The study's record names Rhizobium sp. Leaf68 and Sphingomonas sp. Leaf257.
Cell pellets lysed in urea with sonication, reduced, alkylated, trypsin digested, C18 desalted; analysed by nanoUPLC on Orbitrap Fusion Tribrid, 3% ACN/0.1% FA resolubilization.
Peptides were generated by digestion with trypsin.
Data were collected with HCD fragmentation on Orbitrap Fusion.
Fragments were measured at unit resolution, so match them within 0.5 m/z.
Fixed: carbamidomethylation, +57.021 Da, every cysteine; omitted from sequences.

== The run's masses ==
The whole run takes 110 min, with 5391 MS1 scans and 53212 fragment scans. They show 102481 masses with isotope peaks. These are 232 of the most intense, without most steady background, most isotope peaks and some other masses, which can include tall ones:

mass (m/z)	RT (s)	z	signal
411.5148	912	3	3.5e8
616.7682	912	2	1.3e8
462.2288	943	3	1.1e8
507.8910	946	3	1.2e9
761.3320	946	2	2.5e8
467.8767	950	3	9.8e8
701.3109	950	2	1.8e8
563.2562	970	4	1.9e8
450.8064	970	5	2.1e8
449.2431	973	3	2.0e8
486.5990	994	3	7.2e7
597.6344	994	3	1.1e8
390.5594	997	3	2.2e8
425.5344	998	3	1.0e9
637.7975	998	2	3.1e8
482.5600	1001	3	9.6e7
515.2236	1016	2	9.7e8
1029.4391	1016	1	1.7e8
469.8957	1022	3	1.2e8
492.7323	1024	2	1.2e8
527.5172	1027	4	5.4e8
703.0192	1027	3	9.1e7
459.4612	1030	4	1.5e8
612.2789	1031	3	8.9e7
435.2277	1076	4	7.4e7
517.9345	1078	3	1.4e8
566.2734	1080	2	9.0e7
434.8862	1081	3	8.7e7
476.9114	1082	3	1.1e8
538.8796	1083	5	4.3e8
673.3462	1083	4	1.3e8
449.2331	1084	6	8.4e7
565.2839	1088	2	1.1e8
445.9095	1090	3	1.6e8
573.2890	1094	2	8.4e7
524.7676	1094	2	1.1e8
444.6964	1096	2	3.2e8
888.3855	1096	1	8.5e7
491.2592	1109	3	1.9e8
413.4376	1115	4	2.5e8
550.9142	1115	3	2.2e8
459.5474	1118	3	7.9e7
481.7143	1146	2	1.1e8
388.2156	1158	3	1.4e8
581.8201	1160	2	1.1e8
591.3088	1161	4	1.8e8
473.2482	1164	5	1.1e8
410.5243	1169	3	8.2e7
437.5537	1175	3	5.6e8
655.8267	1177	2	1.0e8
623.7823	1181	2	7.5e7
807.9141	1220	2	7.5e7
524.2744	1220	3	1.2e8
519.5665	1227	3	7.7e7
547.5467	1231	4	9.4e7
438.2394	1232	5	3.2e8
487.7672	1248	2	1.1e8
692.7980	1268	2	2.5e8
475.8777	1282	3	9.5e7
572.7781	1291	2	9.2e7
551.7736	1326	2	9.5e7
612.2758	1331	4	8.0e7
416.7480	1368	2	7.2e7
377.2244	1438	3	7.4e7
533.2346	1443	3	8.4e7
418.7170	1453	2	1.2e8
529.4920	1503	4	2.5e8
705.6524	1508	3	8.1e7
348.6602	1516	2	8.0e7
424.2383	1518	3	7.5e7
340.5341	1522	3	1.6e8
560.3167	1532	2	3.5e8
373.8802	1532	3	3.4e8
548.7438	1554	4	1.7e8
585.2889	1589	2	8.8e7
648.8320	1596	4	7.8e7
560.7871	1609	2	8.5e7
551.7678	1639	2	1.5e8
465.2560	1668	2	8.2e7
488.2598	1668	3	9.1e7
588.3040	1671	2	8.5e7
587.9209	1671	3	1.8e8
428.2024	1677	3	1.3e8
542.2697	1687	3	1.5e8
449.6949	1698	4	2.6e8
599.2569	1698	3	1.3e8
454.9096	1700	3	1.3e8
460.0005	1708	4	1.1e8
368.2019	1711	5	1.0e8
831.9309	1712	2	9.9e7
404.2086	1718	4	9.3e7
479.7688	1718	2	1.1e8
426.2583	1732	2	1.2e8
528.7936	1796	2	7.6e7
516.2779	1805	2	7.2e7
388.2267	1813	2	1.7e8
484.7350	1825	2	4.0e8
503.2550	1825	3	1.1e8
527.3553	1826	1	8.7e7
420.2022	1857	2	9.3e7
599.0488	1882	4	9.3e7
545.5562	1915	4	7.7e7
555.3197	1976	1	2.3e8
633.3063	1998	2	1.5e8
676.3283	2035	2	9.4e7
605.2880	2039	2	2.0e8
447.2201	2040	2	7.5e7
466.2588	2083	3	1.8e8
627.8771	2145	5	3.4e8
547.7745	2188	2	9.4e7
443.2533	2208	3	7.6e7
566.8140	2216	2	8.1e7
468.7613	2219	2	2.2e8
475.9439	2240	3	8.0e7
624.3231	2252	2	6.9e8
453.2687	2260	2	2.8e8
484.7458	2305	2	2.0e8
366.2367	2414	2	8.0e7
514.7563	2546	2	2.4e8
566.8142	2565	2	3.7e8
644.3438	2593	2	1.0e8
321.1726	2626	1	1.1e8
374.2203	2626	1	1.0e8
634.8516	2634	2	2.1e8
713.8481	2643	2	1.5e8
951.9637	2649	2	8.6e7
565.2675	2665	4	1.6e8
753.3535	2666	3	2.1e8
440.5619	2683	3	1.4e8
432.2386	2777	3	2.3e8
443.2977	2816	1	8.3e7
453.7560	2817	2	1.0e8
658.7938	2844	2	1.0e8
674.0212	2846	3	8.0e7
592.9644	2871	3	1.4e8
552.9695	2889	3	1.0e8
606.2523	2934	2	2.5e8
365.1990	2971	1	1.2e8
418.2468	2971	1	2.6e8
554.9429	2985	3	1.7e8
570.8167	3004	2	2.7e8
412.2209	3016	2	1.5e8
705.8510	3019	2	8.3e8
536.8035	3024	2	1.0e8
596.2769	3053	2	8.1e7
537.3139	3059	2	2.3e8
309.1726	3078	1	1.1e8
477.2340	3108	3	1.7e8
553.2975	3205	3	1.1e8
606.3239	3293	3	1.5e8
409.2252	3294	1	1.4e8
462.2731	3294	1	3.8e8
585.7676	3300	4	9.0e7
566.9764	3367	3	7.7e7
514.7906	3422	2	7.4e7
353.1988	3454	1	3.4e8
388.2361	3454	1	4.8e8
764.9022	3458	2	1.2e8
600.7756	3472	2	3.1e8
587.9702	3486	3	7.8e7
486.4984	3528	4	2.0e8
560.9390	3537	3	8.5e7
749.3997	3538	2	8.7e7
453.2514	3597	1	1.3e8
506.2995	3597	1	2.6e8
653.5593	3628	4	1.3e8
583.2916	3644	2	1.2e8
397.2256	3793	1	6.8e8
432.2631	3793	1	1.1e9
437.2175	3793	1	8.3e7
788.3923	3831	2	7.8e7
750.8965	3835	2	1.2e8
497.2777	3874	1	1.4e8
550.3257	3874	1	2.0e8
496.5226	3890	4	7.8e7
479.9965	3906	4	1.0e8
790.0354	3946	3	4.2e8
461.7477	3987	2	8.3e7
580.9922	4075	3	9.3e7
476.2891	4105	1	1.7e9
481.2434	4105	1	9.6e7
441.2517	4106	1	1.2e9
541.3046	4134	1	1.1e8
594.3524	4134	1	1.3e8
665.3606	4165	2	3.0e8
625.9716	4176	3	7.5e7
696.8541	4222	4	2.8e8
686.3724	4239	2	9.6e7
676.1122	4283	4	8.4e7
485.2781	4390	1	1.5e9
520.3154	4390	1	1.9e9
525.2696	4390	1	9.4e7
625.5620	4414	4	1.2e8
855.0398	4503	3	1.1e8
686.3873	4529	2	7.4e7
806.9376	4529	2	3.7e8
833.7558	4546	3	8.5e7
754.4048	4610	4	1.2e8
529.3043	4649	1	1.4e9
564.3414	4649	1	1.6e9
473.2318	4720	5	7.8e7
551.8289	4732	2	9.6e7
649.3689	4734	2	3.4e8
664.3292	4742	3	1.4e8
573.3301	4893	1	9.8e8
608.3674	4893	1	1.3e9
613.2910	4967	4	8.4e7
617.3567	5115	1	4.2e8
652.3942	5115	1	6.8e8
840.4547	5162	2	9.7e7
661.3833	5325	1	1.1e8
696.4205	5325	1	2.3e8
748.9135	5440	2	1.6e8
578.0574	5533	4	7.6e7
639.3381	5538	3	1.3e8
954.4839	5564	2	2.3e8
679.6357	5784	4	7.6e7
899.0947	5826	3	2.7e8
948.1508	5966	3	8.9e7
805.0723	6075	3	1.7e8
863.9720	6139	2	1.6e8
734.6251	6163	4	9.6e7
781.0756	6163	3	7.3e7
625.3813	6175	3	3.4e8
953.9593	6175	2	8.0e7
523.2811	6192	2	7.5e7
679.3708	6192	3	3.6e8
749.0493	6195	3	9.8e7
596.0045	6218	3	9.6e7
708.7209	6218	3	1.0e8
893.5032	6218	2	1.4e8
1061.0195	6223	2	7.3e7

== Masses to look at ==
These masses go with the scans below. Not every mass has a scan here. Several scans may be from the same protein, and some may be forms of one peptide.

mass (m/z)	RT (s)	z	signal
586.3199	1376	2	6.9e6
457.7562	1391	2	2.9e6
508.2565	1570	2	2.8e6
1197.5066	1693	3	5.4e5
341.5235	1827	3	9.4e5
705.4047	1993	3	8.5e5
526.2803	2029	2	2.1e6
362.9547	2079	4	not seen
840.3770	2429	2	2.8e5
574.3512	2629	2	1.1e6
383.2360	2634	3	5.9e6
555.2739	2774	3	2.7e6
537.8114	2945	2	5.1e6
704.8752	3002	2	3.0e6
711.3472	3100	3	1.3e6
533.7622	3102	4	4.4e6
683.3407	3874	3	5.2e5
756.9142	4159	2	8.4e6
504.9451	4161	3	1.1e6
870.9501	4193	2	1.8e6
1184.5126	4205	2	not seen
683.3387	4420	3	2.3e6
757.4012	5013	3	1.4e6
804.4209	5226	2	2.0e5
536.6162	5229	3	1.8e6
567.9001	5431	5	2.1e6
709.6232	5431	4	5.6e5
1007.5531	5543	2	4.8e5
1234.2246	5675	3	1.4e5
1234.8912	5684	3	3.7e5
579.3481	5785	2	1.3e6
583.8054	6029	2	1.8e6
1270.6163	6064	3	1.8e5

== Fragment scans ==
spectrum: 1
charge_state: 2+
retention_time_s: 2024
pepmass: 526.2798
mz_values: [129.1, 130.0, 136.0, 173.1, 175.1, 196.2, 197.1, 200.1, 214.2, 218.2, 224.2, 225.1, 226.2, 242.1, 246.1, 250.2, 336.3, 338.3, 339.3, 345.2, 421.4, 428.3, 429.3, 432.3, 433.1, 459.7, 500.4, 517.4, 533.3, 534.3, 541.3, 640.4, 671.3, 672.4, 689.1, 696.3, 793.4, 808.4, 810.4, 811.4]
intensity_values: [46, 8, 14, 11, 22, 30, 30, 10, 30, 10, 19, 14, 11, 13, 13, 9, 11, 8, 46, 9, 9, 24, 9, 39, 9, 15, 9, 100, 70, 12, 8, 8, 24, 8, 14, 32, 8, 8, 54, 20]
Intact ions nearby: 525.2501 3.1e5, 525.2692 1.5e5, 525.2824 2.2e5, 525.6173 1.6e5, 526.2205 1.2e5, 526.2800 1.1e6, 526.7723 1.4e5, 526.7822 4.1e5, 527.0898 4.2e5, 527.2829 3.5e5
Putative IDs:
* QLYKSAGER, probability 0.60
Protein: SDR family NAD(P)-dependent oxidoreductase (GGR46_002914, A0A7W6JVU1, Sphingomonas kyeonggiensis), if the peptide is right
Assignments: 136.0 = imm. Y | 175.1 = y1 | 214.2 = a2 | 224.2 = b2-H2O | 242.1 = b2 | 432.3 = y4 | 433.1 = y4 isotope | 517.4 = prec-H2O++ | 533.3 = b4 | 534.3 = b4 isotope | 793.4 = y7-NH3 | 810.4 = y7 | 811.4 = y7 isotope

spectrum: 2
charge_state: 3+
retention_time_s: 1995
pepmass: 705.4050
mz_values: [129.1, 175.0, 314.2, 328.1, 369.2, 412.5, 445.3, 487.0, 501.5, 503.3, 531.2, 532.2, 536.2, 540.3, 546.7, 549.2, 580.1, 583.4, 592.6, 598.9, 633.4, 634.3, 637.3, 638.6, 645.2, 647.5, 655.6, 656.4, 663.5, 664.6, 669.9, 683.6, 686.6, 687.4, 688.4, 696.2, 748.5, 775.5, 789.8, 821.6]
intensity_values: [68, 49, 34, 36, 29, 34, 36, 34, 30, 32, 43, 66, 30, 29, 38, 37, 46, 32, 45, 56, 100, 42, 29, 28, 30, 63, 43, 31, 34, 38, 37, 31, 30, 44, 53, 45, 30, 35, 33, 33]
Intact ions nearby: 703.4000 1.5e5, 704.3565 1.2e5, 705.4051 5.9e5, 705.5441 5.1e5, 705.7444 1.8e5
Putative IDs: no confident match

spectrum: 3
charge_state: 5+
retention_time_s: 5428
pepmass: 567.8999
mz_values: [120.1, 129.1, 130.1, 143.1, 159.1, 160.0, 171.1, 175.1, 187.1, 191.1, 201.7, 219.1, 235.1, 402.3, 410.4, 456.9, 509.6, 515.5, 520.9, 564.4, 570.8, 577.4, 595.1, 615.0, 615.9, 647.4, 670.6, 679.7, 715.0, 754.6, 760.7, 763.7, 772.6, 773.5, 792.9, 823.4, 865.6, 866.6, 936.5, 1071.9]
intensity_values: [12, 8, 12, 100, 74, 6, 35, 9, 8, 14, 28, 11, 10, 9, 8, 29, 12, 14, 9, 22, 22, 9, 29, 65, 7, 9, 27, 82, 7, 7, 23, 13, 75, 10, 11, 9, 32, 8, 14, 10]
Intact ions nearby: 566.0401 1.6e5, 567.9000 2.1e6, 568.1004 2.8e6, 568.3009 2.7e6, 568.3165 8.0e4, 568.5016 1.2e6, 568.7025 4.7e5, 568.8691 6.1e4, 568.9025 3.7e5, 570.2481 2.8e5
Putative IDs:
* GLAFAPHADLLWWETSKPNLADARR, probability 0.99
Protein: a variant or close relative of Isocitrate lyase (aceA, A0ABU5LPP3, Sphingomonas sanguinis)
Assignments: 120.1 = imm. F | 143.1 = a2 | 159.1 = imm. W | 171.1 = b2 | 175.1 = y1 | 201.7 = y3++ | 402.3 = y3 | 456.9 = y8++ | 515.5 = y13+++ | 520.9 = y9++ | 577.4 = y14+++ | 615.0 = y11++ or y15+++ | 670.6 = y12-H2O++ | 679.7 = y12++ | 715.0 = y18+++ | 754.6 = y19-H2O+++ | 760.7 = y19+++ | 772.6 = y13++ | 792.9 = y20+++ | 865.6 = y14++ | 1071.9 = y18++

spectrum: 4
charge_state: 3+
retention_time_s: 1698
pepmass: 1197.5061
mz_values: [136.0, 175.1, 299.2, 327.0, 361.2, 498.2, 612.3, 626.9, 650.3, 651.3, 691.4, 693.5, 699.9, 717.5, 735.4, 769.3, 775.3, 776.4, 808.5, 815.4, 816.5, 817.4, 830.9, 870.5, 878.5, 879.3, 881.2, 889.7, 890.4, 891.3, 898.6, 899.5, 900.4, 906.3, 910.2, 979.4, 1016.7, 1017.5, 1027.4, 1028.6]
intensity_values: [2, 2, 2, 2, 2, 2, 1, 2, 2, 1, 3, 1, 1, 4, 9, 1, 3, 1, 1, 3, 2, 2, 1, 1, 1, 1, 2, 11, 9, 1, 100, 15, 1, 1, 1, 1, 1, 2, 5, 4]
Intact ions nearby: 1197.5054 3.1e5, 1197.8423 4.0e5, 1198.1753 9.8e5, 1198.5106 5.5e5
Putative IDs:
* [+42.0106]-MVEM[+15.9949]TDNAPSGKM[+15.9949]AEEDAGEGHHHGVSFGDAFR, probability 0.30
* [+42.0106]-M[+15.9949]VEMTDNAPSGKM[+15.9949]AEEDAGEGHHHGVSFGDAFR, probability 0.25
Too few site-determining ions to place the modification firmly.
Protein: Chromate transporter (BMW22_04865, A0A1L3Z672, Rhizobium leguminosarum), if the peptide is right
Assignments, taking the likeliest candidate: 1027.4 = y19++

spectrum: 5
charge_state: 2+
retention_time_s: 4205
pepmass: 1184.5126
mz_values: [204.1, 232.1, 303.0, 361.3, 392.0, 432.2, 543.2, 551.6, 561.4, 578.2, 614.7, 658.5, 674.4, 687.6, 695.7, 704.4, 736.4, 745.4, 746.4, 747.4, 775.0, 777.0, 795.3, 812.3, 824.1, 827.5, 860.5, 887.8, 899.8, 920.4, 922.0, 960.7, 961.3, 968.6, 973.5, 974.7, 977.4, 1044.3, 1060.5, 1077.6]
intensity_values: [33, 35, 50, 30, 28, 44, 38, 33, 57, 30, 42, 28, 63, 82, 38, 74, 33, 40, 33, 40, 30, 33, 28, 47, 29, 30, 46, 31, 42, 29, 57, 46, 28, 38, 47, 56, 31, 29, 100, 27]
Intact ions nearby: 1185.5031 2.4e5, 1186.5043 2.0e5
Putative IDs:
* CACADCVCIVSVNNAIEAEGR, probability 0.90
Protein: Metallothionein (HKX05_15865, A0A147HZF0, Sphingomonas sanguinis)
Assignments: 204.1 = a2 | 232.1 = b2 or y2 | 361.3 = y3 | 392.0 = b3 | 432.2 = y4 | 561.4 = y5 | 578.2 = b5 | 674.4 = y6 | 745.4 = y7 | 973.5 = y9

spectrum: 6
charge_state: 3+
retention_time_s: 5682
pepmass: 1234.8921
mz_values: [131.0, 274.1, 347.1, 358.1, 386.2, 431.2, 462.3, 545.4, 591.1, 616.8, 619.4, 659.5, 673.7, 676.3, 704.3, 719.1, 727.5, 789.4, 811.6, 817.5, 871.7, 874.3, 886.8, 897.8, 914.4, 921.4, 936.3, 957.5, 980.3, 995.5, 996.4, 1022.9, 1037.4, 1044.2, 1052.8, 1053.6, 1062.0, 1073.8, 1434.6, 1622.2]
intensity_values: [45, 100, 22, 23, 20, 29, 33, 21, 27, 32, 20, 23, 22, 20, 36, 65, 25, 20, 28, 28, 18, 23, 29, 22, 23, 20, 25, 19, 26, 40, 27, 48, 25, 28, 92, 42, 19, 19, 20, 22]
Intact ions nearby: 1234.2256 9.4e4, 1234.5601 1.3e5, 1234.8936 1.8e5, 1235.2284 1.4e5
Putative IDs:
* LCWDEIGYIQFGDNPGRNEPGSGEINYANVCR isolated at M+2, probability 0.85
Protein: TIM barrel protein (N4G62_07595, A0ABU5LPN3, Sphingomonas sanguinis)
Assignments: 274.1 = b2 | 619.4 = y5 | 676.3 = a5 | 704.3 = b5 | 719.1 = y13++ | 789.4 = a6 | 817.5 = b6 | 874.3 = b7 | 995.5 = y18++ | 1037.4 = b8 | 1052.8 = y19++

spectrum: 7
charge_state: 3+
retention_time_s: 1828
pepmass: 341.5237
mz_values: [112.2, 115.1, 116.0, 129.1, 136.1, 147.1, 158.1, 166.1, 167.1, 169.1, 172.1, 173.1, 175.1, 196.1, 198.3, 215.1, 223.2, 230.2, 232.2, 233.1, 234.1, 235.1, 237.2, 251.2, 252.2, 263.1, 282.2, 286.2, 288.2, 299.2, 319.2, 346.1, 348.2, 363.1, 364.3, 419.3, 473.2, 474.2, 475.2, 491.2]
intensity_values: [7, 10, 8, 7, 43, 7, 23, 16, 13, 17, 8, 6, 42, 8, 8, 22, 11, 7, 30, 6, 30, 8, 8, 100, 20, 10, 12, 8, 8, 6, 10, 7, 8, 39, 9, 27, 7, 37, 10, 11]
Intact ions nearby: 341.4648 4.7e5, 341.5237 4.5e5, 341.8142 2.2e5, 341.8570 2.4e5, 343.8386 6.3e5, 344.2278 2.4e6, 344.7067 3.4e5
Putative IDs:
* LHPAIQMGR, probability 0.99
Protein: TIM barrel protein (N4G62_07595, A0ABU5LPN3, Sphingomonas sanguinis)
Assignments: 158.1 = y1-NH3 | 175.1 = y1 | 215.1 = y2-NH3 | 223.2 = a2 | 232.2 = y2 | 251.2 = b2 | 346.1 = y3-NH3 | 348.2 = b3 | 363.1 = y3 | 364.3 = y3 isotope | 419.3 = b4 | 491.2 = y4

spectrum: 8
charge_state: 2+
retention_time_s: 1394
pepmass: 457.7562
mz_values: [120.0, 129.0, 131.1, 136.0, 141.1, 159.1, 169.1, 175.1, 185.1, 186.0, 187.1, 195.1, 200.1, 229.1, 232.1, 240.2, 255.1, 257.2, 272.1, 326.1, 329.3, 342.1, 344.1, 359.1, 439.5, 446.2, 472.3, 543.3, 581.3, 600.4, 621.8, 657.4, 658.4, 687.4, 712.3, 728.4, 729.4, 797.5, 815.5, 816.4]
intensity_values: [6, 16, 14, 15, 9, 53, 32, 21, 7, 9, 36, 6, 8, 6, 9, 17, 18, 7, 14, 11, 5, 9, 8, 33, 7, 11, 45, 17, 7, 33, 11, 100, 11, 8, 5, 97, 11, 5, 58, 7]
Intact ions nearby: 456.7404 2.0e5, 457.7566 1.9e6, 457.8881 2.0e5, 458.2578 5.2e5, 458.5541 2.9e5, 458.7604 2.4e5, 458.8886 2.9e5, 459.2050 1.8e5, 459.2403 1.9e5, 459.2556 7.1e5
Putative IDs:
* VSAGGALSPR, probability 0.99
Protein: Glutamine-dependent NAD(+) synthetase (nadE, A0A7W7K0A6, Sphingomonas kyeonggiensis)
Assignments: 159.1 = a2 | 169.1 = b2-H2O | 175.1 = y1 | 187.1 = b2 | 240.2 = b3-H2O | 255.1 = y2-NH3 | 272.1 = y2 or y5++ | 329.3 = y7++ | 342.1 = y3-NH3 | 359.1 = y3 | 472.3 = y4 | 543.3 = y5 | 600.4 = y6 | 657.4 = y7 | 658.4 = y7 isotope | 728.4 = y8 | 729.4 = y8 isotope | 797.5 = y9-H2O | 815.5 = y9 | 816.4 = y9 isotope

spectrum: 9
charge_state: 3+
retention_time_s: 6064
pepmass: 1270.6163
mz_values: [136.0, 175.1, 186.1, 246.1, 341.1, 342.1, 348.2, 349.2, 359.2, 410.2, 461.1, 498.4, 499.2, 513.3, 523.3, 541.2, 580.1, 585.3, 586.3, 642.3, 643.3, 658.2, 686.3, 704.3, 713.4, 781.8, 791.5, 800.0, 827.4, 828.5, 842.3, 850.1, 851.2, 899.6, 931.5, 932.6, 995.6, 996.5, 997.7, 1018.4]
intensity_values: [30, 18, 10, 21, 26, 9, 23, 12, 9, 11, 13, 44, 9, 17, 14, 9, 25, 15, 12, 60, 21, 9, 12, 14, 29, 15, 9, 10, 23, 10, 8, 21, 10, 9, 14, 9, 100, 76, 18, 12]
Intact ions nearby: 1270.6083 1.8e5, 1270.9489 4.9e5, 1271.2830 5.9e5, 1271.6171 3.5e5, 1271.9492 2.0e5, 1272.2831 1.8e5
Putative IDs:
* AIYLSGWQVAADANTAGQMYPDQSLYPANAGPELAR, probability 0.90
Protein: Isocitrate lyase (aceA, A0ABU5LPP3, Sphingomonas sanguinis)
Assignments: 136.0 = imm. Y | 175.1 = y1 | 246.1 = y2 | 341.1 = y3-H2O | 348.2 = b3 | 359.2 = y3 | 461.1 = b4 | 498.4 = y10++ | 585.3 = y5 | 642.3 = y6 | 643.3 = y6 isotope | 713.4 = y7 | 791.5 = b7 | 827.4 = y8 | 828.5 = y8 isotope | 850.1 = y16++ | 931.5 = y17++ | 995.6 = y10 | 996.5 = y10 isotope | 1018.4 = b9

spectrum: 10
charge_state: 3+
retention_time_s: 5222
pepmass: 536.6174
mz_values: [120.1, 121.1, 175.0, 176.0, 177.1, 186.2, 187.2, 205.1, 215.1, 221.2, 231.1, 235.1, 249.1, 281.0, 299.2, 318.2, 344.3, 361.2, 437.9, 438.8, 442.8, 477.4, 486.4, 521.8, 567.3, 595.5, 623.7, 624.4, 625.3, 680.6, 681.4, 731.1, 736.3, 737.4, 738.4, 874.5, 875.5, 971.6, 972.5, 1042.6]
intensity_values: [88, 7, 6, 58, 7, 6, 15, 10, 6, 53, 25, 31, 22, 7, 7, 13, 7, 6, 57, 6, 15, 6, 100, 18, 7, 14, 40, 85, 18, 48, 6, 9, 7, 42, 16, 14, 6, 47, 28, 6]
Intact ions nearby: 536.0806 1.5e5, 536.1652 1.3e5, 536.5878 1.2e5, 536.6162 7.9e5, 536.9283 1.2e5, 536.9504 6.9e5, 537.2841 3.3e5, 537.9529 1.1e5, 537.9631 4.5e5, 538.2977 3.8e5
Putative IDs:
* FTLGFAPHLGSFASR, probability 0.99
Protein: a variant or close relative of TIM barrel protein (N4G62_07595, A0ABU5LPN3, Sphingomonas sanguinis)
Assignments: 120.1 = imm. F | 175.0 = y1 | 221.2 = a2 | 231.1 = b2-H2O | 249.1 = b2 | 344.3 = b3-H2O | 437.9 = y8++ | 477.4 = y9-H2O++ | 486.4 = y9++ | 567.3 = y5 | 595.5 = y11++ | 623.7 = y12++ | 624.4 = y6 | 625.3 = y6 isotope | 680.6 = y13++ | 731.1 = y14++ | 737.4 = y7 | 738.4 = y7 isotope | 874.5 = y8 | 875.5 = y8 isotope | 971.6 = y9 | 972.5 = y9 isotope | 1042.6 = y10

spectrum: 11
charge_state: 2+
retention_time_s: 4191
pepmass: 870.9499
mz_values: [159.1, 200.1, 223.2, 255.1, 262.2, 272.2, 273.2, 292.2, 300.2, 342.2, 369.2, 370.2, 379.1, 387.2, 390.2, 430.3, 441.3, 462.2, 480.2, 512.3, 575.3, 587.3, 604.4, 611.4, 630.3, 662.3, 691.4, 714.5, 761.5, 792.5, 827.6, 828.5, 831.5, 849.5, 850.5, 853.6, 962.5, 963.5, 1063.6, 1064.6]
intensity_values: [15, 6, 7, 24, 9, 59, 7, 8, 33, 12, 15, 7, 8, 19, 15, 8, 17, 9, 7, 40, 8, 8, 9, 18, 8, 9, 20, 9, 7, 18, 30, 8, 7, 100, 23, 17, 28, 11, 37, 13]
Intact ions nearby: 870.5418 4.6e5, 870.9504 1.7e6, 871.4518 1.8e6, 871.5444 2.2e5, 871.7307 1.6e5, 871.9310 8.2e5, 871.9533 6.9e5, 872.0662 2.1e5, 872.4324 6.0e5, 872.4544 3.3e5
Putative IDs:
* WLSYQTIGTSTIQSR, probability 0.99
Protein: Molybdenum cofactor biosynthesis protein B (moaB, A0ABU5LP52, Sphingomonas sanguinis)
Assignments: 262.2 = y2 | 272.2 = a2 | 300.2 = b2 | 369.2 = b3-H2O | 387.2 = b3 | 390.2 = y3 | 604.4 = y5 | 691.4 = y6 | 761.5 = b6-H2O | 792.5 = y7 | 831.5 = y8-H2O | 849.5 = y8 | 850.5 = y8 isotope | 962.5 = y9 | 963.5 = y9 isotope | 1063.6 = y10 | 1064.6 = y10 isotope

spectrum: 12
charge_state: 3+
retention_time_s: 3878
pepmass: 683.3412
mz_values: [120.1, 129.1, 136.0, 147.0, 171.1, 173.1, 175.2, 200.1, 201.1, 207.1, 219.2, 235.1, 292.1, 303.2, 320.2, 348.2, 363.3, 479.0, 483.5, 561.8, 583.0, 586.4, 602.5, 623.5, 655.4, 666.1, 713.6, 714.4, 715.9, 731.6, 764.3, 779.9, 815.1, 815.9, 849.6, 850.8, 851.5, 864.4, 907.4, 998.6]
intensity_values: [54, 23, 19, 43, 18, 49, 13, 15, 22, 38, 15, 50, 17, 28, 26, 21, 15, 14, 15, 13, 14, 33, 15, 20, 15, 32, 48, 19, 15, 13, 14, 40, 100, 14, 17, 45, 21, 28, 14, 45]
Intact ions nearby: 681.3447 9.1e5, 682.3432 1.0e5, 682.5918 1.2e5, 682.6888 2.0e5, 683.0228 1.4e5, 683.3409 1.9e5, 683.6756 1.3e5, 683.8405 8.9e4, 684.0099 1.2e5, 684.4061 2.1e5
Putative IDs:
* AYIAAGAAGVHFEDQLASEK, probability 0.90
Protein: Isocitrate lyase (aceA, A0ABU5LPP3, Sphingomonas sanguinis)
Assignments: 120.1 = imm. F | 129.1 = y1-H2O | 136.0 = imm. Y | 147.0 = y1 | 207.1 = a2 | 235.1 = b2 | 320.2 = a3 | 348.2 = b3 | 363.3 = y3 | 602.5 = y10++ | 715.9 = y13++ | 779.9 = y15++ | 815.1 = y16++ | 850.8 = y17++ | 907.4 = y18++

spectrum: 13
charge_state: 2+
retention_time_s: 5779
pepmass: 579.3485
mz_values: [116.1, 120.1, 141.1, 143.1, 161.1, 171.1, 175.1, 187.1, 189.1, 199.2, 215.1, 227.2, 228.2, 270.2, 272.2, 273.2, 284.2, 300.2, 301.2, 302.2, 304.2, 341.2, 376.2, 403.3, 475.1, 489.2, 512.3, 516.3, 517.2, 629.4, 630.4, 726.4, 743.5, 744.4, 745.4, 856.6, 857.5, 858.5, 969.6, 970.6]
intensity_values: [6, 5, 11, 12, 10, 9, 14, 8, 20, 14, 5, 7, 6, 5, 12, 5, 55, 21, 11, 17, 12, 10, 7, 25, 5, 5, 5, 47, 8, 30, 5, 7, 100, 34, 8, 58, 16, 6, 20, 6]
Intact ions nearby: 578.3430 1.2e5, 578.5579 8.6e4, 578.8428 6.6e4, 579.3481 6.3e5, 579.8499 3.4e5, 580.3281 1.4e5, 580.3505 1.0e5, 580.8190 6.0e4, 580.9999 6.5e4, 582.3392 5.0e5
Putative IDs:
* STLLNLLVER, probability 0.99
Protein: tRNA modification GTPase MnmE (mnmE, A0A7Y7QVE7, Sphingomonas sanguinis)
Assignments: 161.1 = a2 | 171.1 = b2-H2O | 175.1 = y1 | 189.1 = b2 | 284.2 = b3-H2O | 302.2 = b3 | 304.2 = y2 | 403.3 = y3 | 512.3 = b5-NH3 | 516.3 = y4 | 517.2 = y4 isotope | 629.4 = y5 | 630.4 = y5 isotope | 726.4 = y6-NH3 | 743.5 = y6 | 744.4 = y6 isotope | 856.6 = y7 | 857.5 = y7 isotope | 969.6 = y8 | 970.6 = y8 isotope

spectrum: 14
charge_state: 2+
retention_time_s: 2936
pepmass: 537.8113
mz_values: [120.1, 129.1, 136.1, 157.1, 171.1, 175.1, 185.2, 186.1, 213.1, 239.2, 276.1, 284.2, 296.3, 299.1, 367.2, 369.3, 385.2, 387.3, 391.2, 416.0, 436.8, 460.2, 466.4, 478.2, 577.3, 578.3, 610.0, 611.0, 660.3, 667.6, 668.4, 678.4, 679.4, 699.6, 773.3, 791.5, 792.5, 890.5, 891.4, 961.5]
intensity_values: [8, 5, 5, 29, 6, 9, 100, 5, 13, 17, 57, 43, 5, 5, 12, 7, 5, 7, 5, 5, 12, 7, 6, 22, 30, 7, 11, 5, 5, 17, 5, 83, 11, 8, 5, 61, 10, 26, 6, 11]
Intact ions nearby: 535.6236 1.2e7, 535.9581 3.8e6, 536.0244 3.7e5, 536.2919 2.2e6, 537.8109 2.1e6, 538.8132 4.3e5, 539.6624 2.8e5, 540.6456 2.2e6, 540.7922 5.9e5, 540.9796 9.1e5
Putative IDs:
* IAVLTVSDTR, probability 0.99
Protein: Molybdenum cofactor biosynthesis protein B (moaB, A0ABU5LP52, Sphingomonas sanguinis)
Assignments: 157.1 = a2 or y1-H2O | 175.1 = y1 | 185.2 = b2 | 276.1 = y2 | 284.2 = b3 | 369.3 = a4 | 387.3 = y7-H2O++ | 391.2 = y3 | 436.8 = y8-H2O++ | 460.2 = y4-H2O | 478.2 = y4 | 577.3 = y5 | 578.3 = y5 isotope | 660.3 = y6-H2O | 678.4 = y6 | 679.4 = y6 isotope | 773.3 = y7-H2O | 791.5 = y7 | 792.5 = y7 isotope | 890.5 = y8 | 891.4 = y8 isotope | 961.5 = y9

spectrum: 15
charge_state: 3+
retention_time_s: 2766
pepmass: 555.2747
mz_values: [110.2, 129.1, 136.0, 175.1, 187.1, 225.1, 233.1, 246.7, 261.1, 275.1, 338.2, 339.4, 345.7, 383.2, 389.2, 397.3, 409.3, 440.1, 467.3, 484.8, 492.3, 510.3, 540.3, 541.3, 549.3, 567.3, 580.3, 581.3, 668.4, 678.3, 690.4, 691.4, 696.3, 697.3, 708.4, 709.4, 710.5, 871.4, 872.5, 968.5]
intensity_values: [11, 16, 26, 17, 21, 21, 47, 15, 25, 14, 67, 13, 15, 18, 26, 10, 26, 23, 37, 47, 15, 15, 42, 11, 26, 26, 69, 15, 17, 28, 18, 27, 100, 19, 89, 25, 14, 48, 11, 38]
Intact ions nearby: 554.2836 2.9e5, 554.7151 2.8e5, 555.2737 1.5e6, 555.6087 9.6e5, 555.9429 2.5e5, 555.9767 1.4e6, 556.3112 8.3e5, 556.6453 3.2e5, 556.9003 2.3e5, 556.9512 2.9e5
Putative IDs:
* HSLATGEPYQIEYR, probability 0.99
Protein: histidine kinase (NS319_06750, A0A147I0U1, Sphingomonas sanguinis)
Assignments: 136.0 = imm. Y | 175.1 = y1 | 225.1 = b2 | 338.2 = y2 or b3 | 397.3 = b8++ | 409.3 = b4 | 467.3 = y3 | 484.8 = y7++ | 492.3 = b5-H2O | 510.3 = b5 | 540.3 = y8-H2O++ | 567.3 = b6 | 580.3 = y4 | 581.3 = y4 isotope | 678.3 = b7-H2O | 690.4 = y5-H2O | 691.4 = y5-NH3 | 696.3 = b7 | 697.3 = b7 isotope | 708.4 = y5 | 709.4 = y5 isotope | 871.4 = y6 | 872.5 = y6 isotope | 968.5 = y7

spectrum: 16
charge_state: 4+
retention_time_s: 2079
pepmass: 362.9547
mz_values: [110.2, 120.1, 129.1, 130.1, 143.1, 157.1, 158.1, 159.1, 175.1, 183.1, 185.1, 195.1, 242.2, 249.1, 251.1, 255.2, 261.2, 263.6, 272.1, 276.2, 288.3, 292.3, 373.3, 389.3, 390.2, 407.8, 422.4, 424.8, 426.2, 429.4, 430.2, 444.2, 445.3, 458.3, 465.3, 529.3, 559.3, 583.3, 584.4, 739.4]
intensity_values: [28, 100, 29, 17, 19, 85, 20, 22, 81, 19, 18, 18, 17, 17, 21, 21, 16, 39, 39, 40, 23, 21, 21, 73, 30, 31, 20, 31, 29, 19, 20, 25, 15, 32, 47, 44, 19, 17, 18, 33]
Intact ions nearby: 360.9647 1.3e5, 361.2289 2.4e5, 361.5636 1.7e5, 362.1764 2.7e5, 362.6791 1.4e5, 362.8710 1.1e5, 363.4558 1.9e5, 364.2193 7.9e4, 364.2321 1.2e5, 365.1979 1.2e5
Putative IDs:
* ALPIRDAEGHITR, probability 0.99
Protein: histidine kinase (NS319_06750, A0A147I0U1, Sphingomonas sanguinis)
Assignments: 110.2 = imm. H | 157.1 = a2 or y1-H2O | 175.1 = y1 | 185.1 = b2 | 195.1 = y3++ | 263.6 = y4++ | 276.2 = y2 | 292.3 = y5++ | 389.3 = y3 | 422.4 = y11+++ | 424.8 = b8-H2O++ | 583.3 = y5 | 584.4 = y10++

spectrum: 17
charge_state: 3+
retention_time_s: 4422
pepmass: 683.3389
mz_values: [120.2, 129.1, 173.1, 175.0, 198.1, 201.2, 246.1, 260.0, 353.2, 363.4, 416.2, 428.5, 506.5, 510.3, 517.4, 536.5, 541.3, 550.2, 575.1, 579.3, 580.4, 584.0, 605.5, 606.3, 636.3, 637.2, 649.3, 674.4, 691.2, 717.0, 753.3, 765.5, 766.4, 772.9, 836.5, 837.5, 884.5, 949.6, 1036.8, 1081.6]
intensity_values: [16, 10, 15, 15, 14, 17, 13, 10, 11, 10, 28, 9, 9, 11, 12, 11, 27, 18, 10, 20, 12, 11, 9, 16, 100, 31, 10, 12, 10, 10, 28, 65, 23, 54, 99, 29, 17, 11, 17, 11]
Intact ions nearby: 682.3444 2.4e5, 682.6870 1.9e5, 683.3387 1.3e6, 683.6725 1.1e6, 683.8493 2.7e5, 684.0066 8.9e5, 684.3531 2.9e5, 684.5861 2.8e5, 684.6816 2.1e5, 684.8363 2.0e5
Putative IDs:
* TNHPGVFMQSIAEGYAVAR, probability 0.99
Protein: TIM barrel protein (N4G62_07595, A0ABU5LPN3, Sphingomonas sanguinis)
Assignments: 120.2 = imm. F | 173.1 = y3++ | 175.0 = y1 | 198.1 = b2-H2O | 246.1 = y2 | 353.2 = b3 | 416.2 = y4 | 541.3 = b10-H2O++ | 550.2 = b10++ | 579.3 = y5 | 606.3 = b6 | 636.3 = y6 | 637.2 = y6 isotope | 753.3 = b7 | 765.5 = y7 | 766.4 = y7 isotope | 836.5 = y8 | 837.5 = y8 isotope | 884.5 = b8 | 949.6 = y9 | 1081.6 = b10-H2O

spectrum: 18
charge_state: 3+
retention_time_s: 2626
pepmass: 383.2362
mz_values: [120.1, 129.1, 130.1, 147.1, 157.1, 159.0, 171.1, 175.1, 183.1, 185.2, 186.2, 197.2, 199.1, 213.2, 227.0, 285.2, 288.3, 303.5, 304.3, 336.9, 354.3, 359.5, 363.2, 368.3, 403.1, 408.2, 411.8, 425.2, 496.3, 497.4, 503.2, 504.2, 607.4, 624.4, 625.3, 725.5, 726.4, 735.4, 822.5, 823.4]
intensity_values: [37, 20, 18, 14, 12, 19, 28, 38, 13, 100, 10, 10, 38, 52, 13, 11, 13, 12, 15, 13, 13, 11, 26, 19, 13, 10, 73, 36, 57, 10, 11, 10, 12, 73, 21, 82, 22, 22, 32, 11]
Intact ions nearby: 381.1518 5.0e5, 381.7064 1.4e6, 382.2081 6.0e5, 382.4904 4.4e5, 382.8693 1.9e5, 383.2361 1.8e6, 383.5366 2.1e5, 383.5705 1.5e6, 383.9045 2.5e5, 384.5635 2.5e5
Putative IDs:
* VLIPTQAHIR, probability 0.99
Protein: Isocitrate lyase (aceA, A0ABU5LPP3, Sphingomonas sanguinis)
Assignments: 157.1 = y1-H2O | 175.1 = y1 | 185.2 = a2 | 213.2 = b2 | 288.3 = y2 | 363.2 = y6++ | 408.2 = y3-NH3 | 411.8 = y7++ | 425.2 = y3 | 496.3 = y4 | 497.4 = y4 isotope | 624.4 = y5 | 625.3 = y5 isotope | 725.5 = y6 | 726.4 = y6 isotope | 822.5 = y7 | 823.4 = y7 isotope

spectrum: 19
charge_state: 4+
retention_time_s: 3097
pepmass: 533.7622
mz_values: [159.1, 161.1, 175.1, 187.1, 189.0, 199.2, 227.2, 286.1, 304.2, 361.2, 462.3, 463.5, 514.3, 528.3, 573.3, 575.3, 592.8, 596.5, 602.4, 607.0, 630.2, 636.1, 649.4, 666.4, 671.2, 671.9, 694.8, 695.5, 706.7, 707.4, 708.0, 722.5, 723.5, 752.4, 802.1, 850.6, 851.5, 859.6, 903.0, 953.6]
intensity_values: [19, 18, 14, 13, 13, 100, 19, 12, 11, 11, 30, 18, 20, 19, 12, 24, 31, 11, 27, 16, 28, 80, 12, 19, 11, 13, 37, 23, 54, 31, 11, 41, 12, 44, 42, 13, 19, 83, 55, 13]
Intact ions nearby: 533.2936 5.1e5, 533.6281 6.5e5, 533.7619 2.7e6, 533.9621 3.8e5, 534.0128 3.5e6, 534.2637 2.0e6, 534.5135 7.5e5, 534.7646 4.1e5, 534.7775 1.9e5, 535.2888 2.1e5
Putative IDs:
* LITSDVDERDHEFLTGER, probability 0.99
Protein: Isocitrate lyase (aceA, A0ABU5LPP3, Sphingomonas sanguinis)
Assignments: 175.1 = y1 | 199.2 = a2 | 227.2 = b2 | 304.2 = y2 | 361.2 = y3 | 462.3 = y4 | 573.3 = b10++ or y14+++ | 575.3 = y5 | 602.4 = y15+++ | 636.1 = y16+++ | 694.8 = y11++ | 722.5 = y6 | 723.5 = y6 isotope | 752.4 = y12++ | 802.1 = y13++ | 850.6 = y14-H2O++ | 851.5 = y7 | 859.6 = y14++ | 903.0 = y15++ | 953.6 = y16++

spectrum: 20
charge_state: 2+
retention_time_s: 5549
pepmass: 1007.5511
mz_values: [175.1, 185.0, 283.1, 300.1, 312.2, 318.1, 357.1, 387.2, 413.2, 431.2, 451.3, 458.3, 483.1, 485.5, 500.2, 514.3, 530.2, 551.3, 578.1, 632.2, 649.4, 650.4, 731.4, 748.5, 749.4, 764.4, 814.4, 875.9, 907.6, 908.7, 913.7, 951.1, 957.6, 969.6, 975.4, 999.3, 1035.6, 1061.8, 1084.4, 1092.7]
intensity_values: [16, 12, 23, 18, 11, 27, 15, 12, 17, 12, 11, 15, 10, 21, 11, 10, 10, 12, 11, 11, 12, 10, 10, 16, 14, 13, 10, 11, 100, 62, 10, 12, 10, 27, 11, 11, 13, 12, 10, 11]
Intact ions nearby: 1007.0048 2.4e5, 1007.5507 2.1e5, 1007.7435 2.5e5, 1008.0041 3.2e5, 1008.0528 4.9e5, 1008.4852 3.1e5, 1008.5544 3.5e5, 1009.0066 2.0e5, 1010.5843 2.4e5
Putative IDs:
* TDTIFAVSSGQPPAAIAVIR, probability 0.99
Protein: tRNA modification GTPase MnmE (mnmE, A0A7Y7QVE7, Sphingomonas sanguinis)
Assignments: 175.1 = y1 | 300.1 = b3-H2O | 318.1 = b3 | 387.2 = y3 | 413.2 = b4-H2O | 431.2 = b4 | 458.3 = y4 | 578.1 = b5 | 649.4 = b6 | 748.5 = b7 | 907.6 = y9 | 908.7 = y9 isotope | 1035.6 = y10 | 1092.7 = y11

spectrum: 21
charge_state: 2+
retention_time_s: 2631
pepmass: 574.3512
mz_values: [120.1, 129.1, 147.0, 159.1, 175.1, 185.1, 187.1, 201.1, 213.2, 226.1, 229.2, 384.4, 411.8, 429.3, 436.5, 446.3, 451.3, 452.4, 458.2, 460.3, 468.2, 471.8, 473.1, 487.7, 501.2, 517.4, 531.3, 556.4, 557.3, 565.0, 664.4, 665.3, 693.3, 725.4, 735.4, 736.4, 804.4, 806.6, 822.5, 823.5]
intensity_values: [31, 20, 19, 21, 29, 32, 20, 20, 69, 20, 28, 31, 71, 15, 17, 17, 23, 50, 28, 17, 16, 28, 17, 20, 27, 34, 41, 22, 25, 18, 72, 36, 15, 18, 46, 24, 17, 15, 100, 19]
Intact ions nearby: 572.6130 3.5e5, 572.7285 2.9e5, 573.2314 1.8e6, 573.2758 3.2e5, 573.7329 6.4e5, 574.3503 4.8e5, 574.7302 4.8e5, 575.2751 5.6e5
The same neutral mass as scan 18, at another charge and at about the same time. The peaks in common include scan 18's b2, y1, y6, y7 and y7++.
Putative IDs:
* VLIPTQAHIR, probability 0.90
Protein: Isocitrate lyase (aceA, A0ABU5LPP3, Sphingomonas sanguinis)
Assignments: 175.1 = y1 | 185.1 = a2 | 213.2 = b2 | 411.8 = y7++ | 725.4 = y6 | 804.4 = y7-H2O | 822.5 = y7 | 823.5 = y7 isotope

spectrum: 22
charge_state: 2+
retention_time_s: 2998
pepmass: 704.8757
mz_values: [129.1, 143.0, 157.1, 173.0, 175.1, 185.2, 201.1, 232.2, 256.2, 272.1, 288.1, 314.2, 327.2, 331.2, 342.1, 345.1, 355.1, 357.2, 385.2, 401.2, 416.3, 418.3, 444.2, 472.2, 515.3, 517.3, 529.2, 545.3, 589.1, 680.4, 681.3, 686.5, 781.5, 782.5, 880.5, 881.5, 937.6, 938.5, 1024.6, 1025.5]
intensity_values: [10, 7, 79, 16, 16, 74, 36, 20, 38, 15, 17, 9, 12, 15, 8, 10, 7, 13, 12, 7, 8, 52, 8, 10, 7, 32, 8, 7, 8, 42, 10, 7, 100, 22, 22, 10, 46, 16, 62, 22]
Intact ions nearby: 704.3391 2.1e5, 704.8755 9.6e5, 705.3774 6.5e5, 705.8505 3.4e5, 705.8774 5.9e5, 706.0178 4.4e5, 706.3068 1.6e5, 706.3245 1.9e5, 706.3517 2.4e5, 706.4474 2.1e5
Putative IDs:
* ALADTGVTYVSVGR, probability 0.99
Protein: Probable nicotinate-nucleotide pyrophosphorylase [carboxylating] (NS258_13320, A0A147J6C4, Sphingomonas sanguinis)
Assignments: 157.1 = a2 or y1-H2O | 175.1 = y1 | 185.2 = b2 | 232.2 = y2 | 256.2 = b3 | 314.2 = y3-NH3 | 331.2 = y3 | 401.2 = y4-NH3 | 418.3 = y4 | 444.2 = a5 | 472.2 = b5 | 517.3 = y5 | 529.2 = b6 | 680.4 = y6 | 681.3 = y6 isotope | 781.5 = y7 | 782.5 = y7 isotope | 880.5 = y8 | 881.5 = y8 isotope | 937.6 = y9 | 938.5 = y9 isotope

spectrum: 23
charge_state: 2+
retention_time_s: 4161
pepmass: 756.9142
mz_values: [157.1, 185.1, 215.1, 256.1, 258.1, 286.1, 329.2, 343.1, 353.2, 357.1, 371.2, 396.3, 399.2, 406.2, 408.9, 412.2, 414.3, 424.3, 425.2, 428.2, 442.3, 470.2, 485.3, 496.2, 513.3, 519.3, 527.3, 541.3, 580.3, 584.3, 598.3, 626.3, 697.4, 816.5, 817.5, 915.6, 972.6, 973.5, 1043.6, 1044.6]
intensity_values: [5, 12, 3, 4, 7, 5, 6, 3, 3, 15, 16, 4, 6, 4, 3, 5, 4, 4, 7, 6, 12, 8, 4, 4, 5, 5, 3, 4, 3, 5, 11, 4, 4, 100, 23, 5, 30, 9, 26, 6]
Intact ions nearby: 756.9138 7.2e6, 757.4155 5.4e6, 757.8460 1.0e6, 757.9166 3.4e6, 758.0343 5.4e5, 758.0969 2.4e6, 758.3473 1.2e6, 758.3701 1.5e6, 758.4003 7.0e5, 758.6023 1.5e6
Putative IDs:
* LAADVAGVPTVICAR, probability 0.99
Protein: Isocitrate lyase (aceA, A0ABU5LPP3, Sphingomonas sanguinis)
Assignments: 185.1 = b2 | 256.1 = b3 | 343.1 = a4 | 353.2 = b4-H2O | 371.2 = b4 | 406.2 = y3 | 408.9 = y7++ | 442.3 = a5 | 470.2 = b5 | 519.3 = y4 | 541.3 = b6 | 580.3 = b7-H2O | 598.3 = b7 | 697.4 = b8 | 816.5 = y7 | 817.5 = y7 isotope | 915.6 = y8 | 972.6 = y9 | 973.5 = y9 isotope | 1043.6 = y10 | 1044.6 = y10 isotope

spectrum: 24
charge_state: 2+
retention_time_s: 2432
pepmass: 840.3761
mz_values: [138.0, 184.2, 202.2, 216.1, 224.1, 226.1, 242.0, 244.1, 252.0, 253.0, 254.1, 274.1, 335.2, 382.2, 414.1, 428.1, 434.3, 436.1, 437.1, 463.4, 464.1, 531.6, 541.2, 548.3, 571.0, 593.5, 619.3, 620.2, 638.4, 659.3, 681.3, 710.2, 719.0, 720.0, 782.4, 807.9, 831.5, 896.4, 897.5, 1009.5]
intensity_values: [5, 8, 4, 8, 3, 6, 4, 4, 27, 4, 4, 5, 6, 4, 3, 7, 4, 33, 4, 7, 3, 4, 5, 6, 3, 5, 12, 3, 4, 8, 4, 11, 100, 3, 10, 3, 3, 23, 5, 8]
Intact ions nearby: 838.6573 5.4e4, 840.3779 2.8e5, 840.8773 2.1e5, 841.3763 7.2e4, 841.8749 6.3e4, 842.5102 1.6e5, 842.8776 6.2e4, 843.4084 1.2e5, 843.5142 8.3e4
Putative IDs:
* NEPGSGEINYANVCR, probability 0.99
Protein: TIM barrel protein (N4G62_07595, A0ABU5LPN3, Sphingomonas sanguinis)
Assignments: 216.1 = a2 | 226.1 = b2-H2O | 244.1 = b2 | 335.2 = y2 | 434.3 = y3 | 548.3 = y4 | 619.3 = y5 | 620.2 = y5 isotope | 719.0 = y13++ | 782.4 = y6 | 831.5 = prec-H2O++ | 896.4 = y7 | 897.5 = y7 isotope | 1009.5 = y8

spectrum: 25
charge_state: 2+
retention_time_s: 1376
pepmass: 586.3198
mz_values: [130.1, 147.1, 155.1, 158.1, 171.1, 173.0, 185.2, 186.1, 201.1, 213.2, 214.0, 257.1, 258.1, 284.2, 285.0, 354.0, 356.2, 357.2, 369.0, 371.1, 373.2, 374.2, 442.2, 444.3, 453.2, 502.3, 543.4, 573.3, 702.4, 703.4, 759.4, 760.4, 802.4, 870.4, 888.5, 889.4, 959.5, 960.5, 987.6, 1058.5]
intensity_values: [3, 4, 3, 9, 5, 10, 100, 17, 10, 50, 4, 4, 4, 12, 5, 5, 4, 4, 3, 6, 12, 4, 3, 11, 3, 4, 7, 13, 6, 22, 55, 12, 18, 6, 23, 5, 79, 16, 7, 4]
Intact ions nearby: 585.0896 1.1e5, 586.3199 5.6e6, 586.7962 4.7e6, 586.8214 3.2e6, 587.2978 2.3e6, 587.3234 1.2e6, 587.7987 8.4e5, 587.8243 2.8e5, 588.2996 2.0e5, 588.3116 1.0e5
Putative IDs: unassigned

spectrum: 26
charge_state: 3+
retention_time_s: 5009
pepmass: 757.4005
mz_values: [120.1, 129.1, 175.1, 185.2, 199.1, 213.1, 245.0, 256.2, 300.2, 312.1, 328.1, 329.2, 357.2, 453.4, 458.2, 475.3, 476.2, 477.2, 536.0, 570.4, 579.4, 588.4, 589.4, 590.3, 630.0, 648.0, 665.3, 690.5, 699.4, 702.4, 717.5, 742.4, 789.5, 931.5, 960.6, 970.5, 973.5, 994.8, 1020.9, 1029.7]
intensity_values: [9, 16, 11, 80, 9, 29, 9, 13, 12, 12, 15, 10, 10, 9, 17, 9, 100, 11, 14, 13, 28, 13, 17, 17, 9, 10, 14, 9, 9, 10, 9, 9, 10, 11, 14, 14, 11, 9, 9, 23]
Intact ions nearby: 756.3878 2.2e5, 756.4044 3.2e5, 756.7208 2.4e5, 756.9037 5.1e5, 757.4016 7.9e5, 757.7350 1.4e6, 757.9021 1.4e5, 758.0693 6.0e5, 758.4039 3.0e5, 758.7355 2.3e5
Putative IDs:
* VLADLYHEQIQSGNLIPTMK, probability 0.90
Protein: TIM barrel protein (N4G62_07595, A0ABU5LPN3, Sphingomonas sanguinis)
Assignments: 129.1 = y1-H2O | 185.2 = a2 | 213.1 = b2 | 256.2 = a3 | 458.2 = y4-H2O | 476.2 = y4 | 477.2 = y4 isotope | 589.4 = y5 | 665.3 = y12++ | 690.5 = b12-H2O++ | 699.4 = b12++ | 702.4 = y6 | 960.6 = y9 | 1029.7 = y18++

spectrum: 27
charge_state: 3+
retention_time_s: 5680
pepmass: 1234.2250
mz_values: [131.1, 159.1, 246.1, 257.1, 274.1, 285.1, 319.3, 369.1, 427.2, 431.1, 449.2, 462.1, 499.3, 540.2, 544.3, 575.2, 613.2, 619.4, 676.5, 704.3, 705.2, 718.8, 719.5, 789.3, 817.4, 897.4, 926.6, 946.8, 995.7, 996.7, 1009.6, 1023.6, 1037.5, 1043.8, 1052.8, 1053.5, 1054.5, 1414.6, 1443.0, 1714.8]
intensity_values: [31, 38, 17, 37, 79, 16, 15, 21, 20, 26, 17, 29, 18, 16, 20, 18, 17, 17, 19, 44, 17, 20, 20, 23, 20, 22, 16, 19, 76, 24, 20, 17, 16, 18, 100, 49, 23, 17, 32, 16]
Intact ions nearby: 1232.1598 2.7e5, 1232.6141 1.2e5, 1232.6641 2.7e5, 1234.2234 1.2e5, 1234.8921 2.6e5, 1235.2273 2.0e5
Relative to scan 24, the neutral mass is about 2020.92 Da heavier. The peaks in common include scan 24's y5, y8 and y13++.
Putative IDs:
* LCWDEIGYIQFGDNPGRNEPGSGEINYANVCR, probability 0.90
Protein: TIM barrel protein (N4G62_07595, A0ABU5LPN3, Sphingomonas sanguinis)
Assignments: 159.1 = imm. W | 246.1 = a2 | 274.1 = b2 | 449.2 = y7++ | 575.2 = b4 | 619.4 = y5 | 704.3 = b5 | 705.2 = b5 isotope | 718.8 = y13++ | 817.4 = b6 | 946.8 = y17++ | 995.7 = y18++ | 1009.6 = y8 | 1037.5 = b8 | 1043.8 = y19-H2O++ | 1052.8 = y19++ | 1414.6 = y25++ | 1443.0 = y26++ | 1714.8 = y30++

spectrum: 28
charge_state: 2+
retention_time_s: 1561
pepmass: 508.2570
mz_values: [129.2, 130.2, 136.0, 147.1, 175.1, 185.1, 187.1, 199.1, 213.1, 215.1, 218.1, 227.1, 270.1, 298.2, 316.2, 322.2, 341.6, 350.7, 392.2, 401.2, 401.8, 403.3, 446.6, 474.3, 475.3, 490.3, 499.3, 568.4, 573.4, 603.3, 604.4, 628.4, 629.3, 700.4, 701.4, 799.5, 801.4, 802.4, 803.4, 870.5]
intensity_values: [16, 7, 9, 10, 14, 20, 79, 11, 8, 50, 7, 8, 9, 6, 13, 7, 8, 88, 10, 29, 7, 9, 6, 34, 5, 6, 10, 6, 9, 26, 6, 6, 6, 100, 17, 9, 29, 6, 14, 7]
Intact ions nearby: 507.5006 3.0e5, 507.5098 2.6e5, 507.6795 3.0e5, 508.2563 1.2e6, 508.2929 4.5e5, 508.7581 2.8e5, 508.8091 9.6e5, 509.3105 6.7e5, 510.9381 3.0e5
Putative IDs:
* DVTPEAVER, probability 0.98
Protein: Molybdenum cofactor biosynthesis protein B (moaB, A0ABU5LP52, Sphingomonas sanguinis)
Assignments: 175.1 = y1 | 187.1 = a2 | 215.1 = b2 | 298.2 = b3-H2O | 316.2 = b3 | 350.7 = y6++ | 392.2 = y7-H2O++ | 401.2 = y7++ | 403.3 = y3 | 474.3 = y4 | 475.3 = y4 isotope | 499.3 = prec-H2O++ | 603.3 = y5 | 604.4 = y5 isotope | 700.4 = y6 | 701.4 = y6 isotope | 801.4 = y7 | 802.4 = y7 isotope

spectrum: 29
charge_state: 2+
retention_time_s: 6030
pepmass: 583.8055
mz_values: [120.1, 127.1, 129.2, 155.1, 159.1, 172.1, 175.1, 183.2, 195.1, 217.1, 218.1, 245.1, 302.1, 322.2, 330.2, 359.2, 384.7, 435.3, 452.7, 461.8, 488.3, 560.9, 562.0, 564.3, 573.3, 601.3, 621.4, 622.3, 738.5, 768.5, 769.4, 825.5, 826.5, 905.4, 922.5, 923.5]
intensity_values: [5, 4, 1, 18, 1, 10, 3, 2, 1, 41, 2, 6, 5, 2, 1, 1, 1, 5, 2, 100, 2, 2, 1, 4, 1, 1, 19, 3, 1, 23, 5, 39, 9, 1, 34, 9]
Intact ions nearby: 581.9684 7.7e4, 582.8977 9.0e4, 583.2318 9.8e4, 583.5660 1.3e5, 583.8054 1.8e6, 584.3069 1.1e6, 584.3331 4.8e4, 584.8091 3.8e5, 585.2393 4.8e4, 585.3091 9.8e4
Putative IDs:
* MIPGFGELFR, probability 0.99
Protein: Molybdenum cofactor biosynthesis protein B (moaB, A0ABU5LP52, Sphingomonas sanguinis)
Assignments: 120.1 = imm. F | 175.1 = y1 | 217.1 = a2 | 245.1 = b2 | 322.2 = y2 | 435.3 = y3 | 452.7 = y8-H2O++ | 461.8 = y8++ | 564.3 = y4 | 621.4 = y5 | 622.3 = y5 isotope | 768.5 = y6 | 769.4 = y6 isotope | 825.5 = y7 | 826.5 = y7 isotope | 922.5 = y8 | 923.5 = y8 isotope

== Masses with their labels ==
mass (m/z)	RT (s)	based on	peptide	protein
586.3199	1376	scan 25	unknown	-
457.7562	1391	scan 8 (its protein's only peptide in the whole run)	VSAGGALSPR	nadE (rests on one peptide)
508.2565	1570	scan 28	DVTPEAVER	moaB
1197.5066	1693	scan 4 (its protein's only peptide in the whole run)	[+42.0106]-MVEM[+15.9949]TDNAPSGKM[+15.9949]AEEDAGEGHHHGVSFGDAFR (only a guess)	Chromate transporter (A0A1L3Z672), if the peptide is right (rests on one peptide)
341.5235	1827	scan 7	LHPAIQMGR	TIM barrel protein (A0ABU5LPN3)
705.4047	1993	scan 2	unknown	-
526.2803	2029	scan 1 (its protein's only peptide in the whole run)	QLYKSAGER (uncertain)	SDR family NAD(P)-dependent oxidoreductase (A0A7W6JVU1), if the peptide is right (rests on one peptide)
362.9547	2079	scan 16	ALPIRDAEGHITR	histidine kinase (A0A147I0U1)
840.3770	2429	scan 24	NEPGSGEINYANVCR	TIM barrel protein (A0ABU5LPN3)
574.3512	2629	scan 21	VLIPTQAHIR	aceA
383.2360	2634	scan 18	VLIPTQAHIR	aceA
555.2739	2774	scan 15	HSLATGEPYQIEYR	histidine kinase (A0A147I0U1)
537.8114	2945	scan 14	IAVLTVSDTR	moaB
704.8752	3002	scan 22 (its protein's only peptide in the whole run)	ALADTGVTYVSVGR	Probable nicotinate-nucleotide pyrophosphorylase [carboxylating] (A0A147J6C4) (rests on one peptide)
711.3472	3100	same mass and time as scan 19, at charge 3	LITSDVDERDHEFLTGER	aceA
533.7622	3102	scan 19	LITSDVDERDHEFLTGER	aceA
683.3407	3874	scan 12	AYIAAGAAGVHFEDQLASEK	aceA
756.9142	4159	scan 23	LAADVAGVPTVICAR	aceA
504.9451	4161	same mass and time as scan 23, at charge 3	LAADVAGVPTVICAR	aceA
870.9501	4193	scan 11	WLSYQTIGTSTIQSR	moaB
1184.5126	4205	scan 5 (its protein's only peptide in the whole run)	CACADCVCIVSVNNAIEAEGR	Metallothionein (A0A147HZF0) (rests on one peptide)
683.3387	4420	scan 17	TNHPGVFMQSIAEGYAVAR	TIM barrel protein (A0ABU5LPN3)
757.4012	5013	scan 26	VLADLYHEQIQSGNLIPTMK	TIM barrel protein (A0ABU5LPN3)
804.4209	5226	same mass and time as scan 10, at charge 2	FTLGFAPHLGSFASR	a variant or close relative of TIM barrel protein (A0ABU5LPN3)
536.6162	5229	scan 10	FTLGFAPHLGSFASR	a variant or close relative of TIM barrel protein (A0ABU5LPN3)
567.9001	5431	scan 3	GLAFAPHADLLWWETSKPNLADARR	a variant or close relative of aceA
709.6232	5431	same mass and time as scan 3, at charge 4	GLAFAPHADLLWWETSKPNLADARR	a variant or close relative of aceA
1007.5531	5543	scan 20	TDTIFAVSSGQPPAAIAVIR	mnmE
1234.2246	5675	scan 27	LCWDEIGYIQFGDNPGRNEPGSGEINYANVCR	TIM barrel protein (A0ABU5LPN3)
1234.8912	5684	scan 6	LCWDEIGYIQFGDNPGRNEPGSGEINYANVCR isolated at M+2	TIM barrel protein (A0ABU5LPN3)
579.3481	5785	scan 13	STLLNLLVER	mnmE
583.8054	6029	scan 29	MIPGFGELFR	moaB
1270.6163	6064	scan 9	AIYLSGWQVAADANTAGQMYPDQSLYPANAGPELAR	aceA

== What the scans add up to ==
- Scans 3, 9, 12, 18, 19, 21 and 23: 6 peptides of Isocitrate lyase (aceA, A0ABU5LPP3, Sphingomonas sanguinis) or of its close relatives.
- Scans 6, 7, 10, 17, 24, 26 and 27: 6 peptides of TIM barrel protein (N4G62_07595, A0ABU5LPN3, Sphingomonas sanguinis) or of its close relatives.
- Scans 11, 14, 28 and 29: 4 peptides of Molybdenum cofactor biosynthesis protein B (moaB, A0ABU5LP52, Sphingomonas sanguinis). These scans cover residues 14-23, 86-94 and 99-123 of its 175 residues.
- Scans 13 and 20: 2 peptides of tRNA modification GTPase MnmE (mnmE, A0A7Y7QVE7, Sphingomonas sanguinis). These scans cover residues 2-21 and 230-239 of its 428 residues.
- Scans 15 and 16: 2 peptides of histidine kinase (NS319_06750, A0A147I0U1, Sphingomonas sanguinis). These scans cover residues 251-264 and 279-291 of its 517 residues.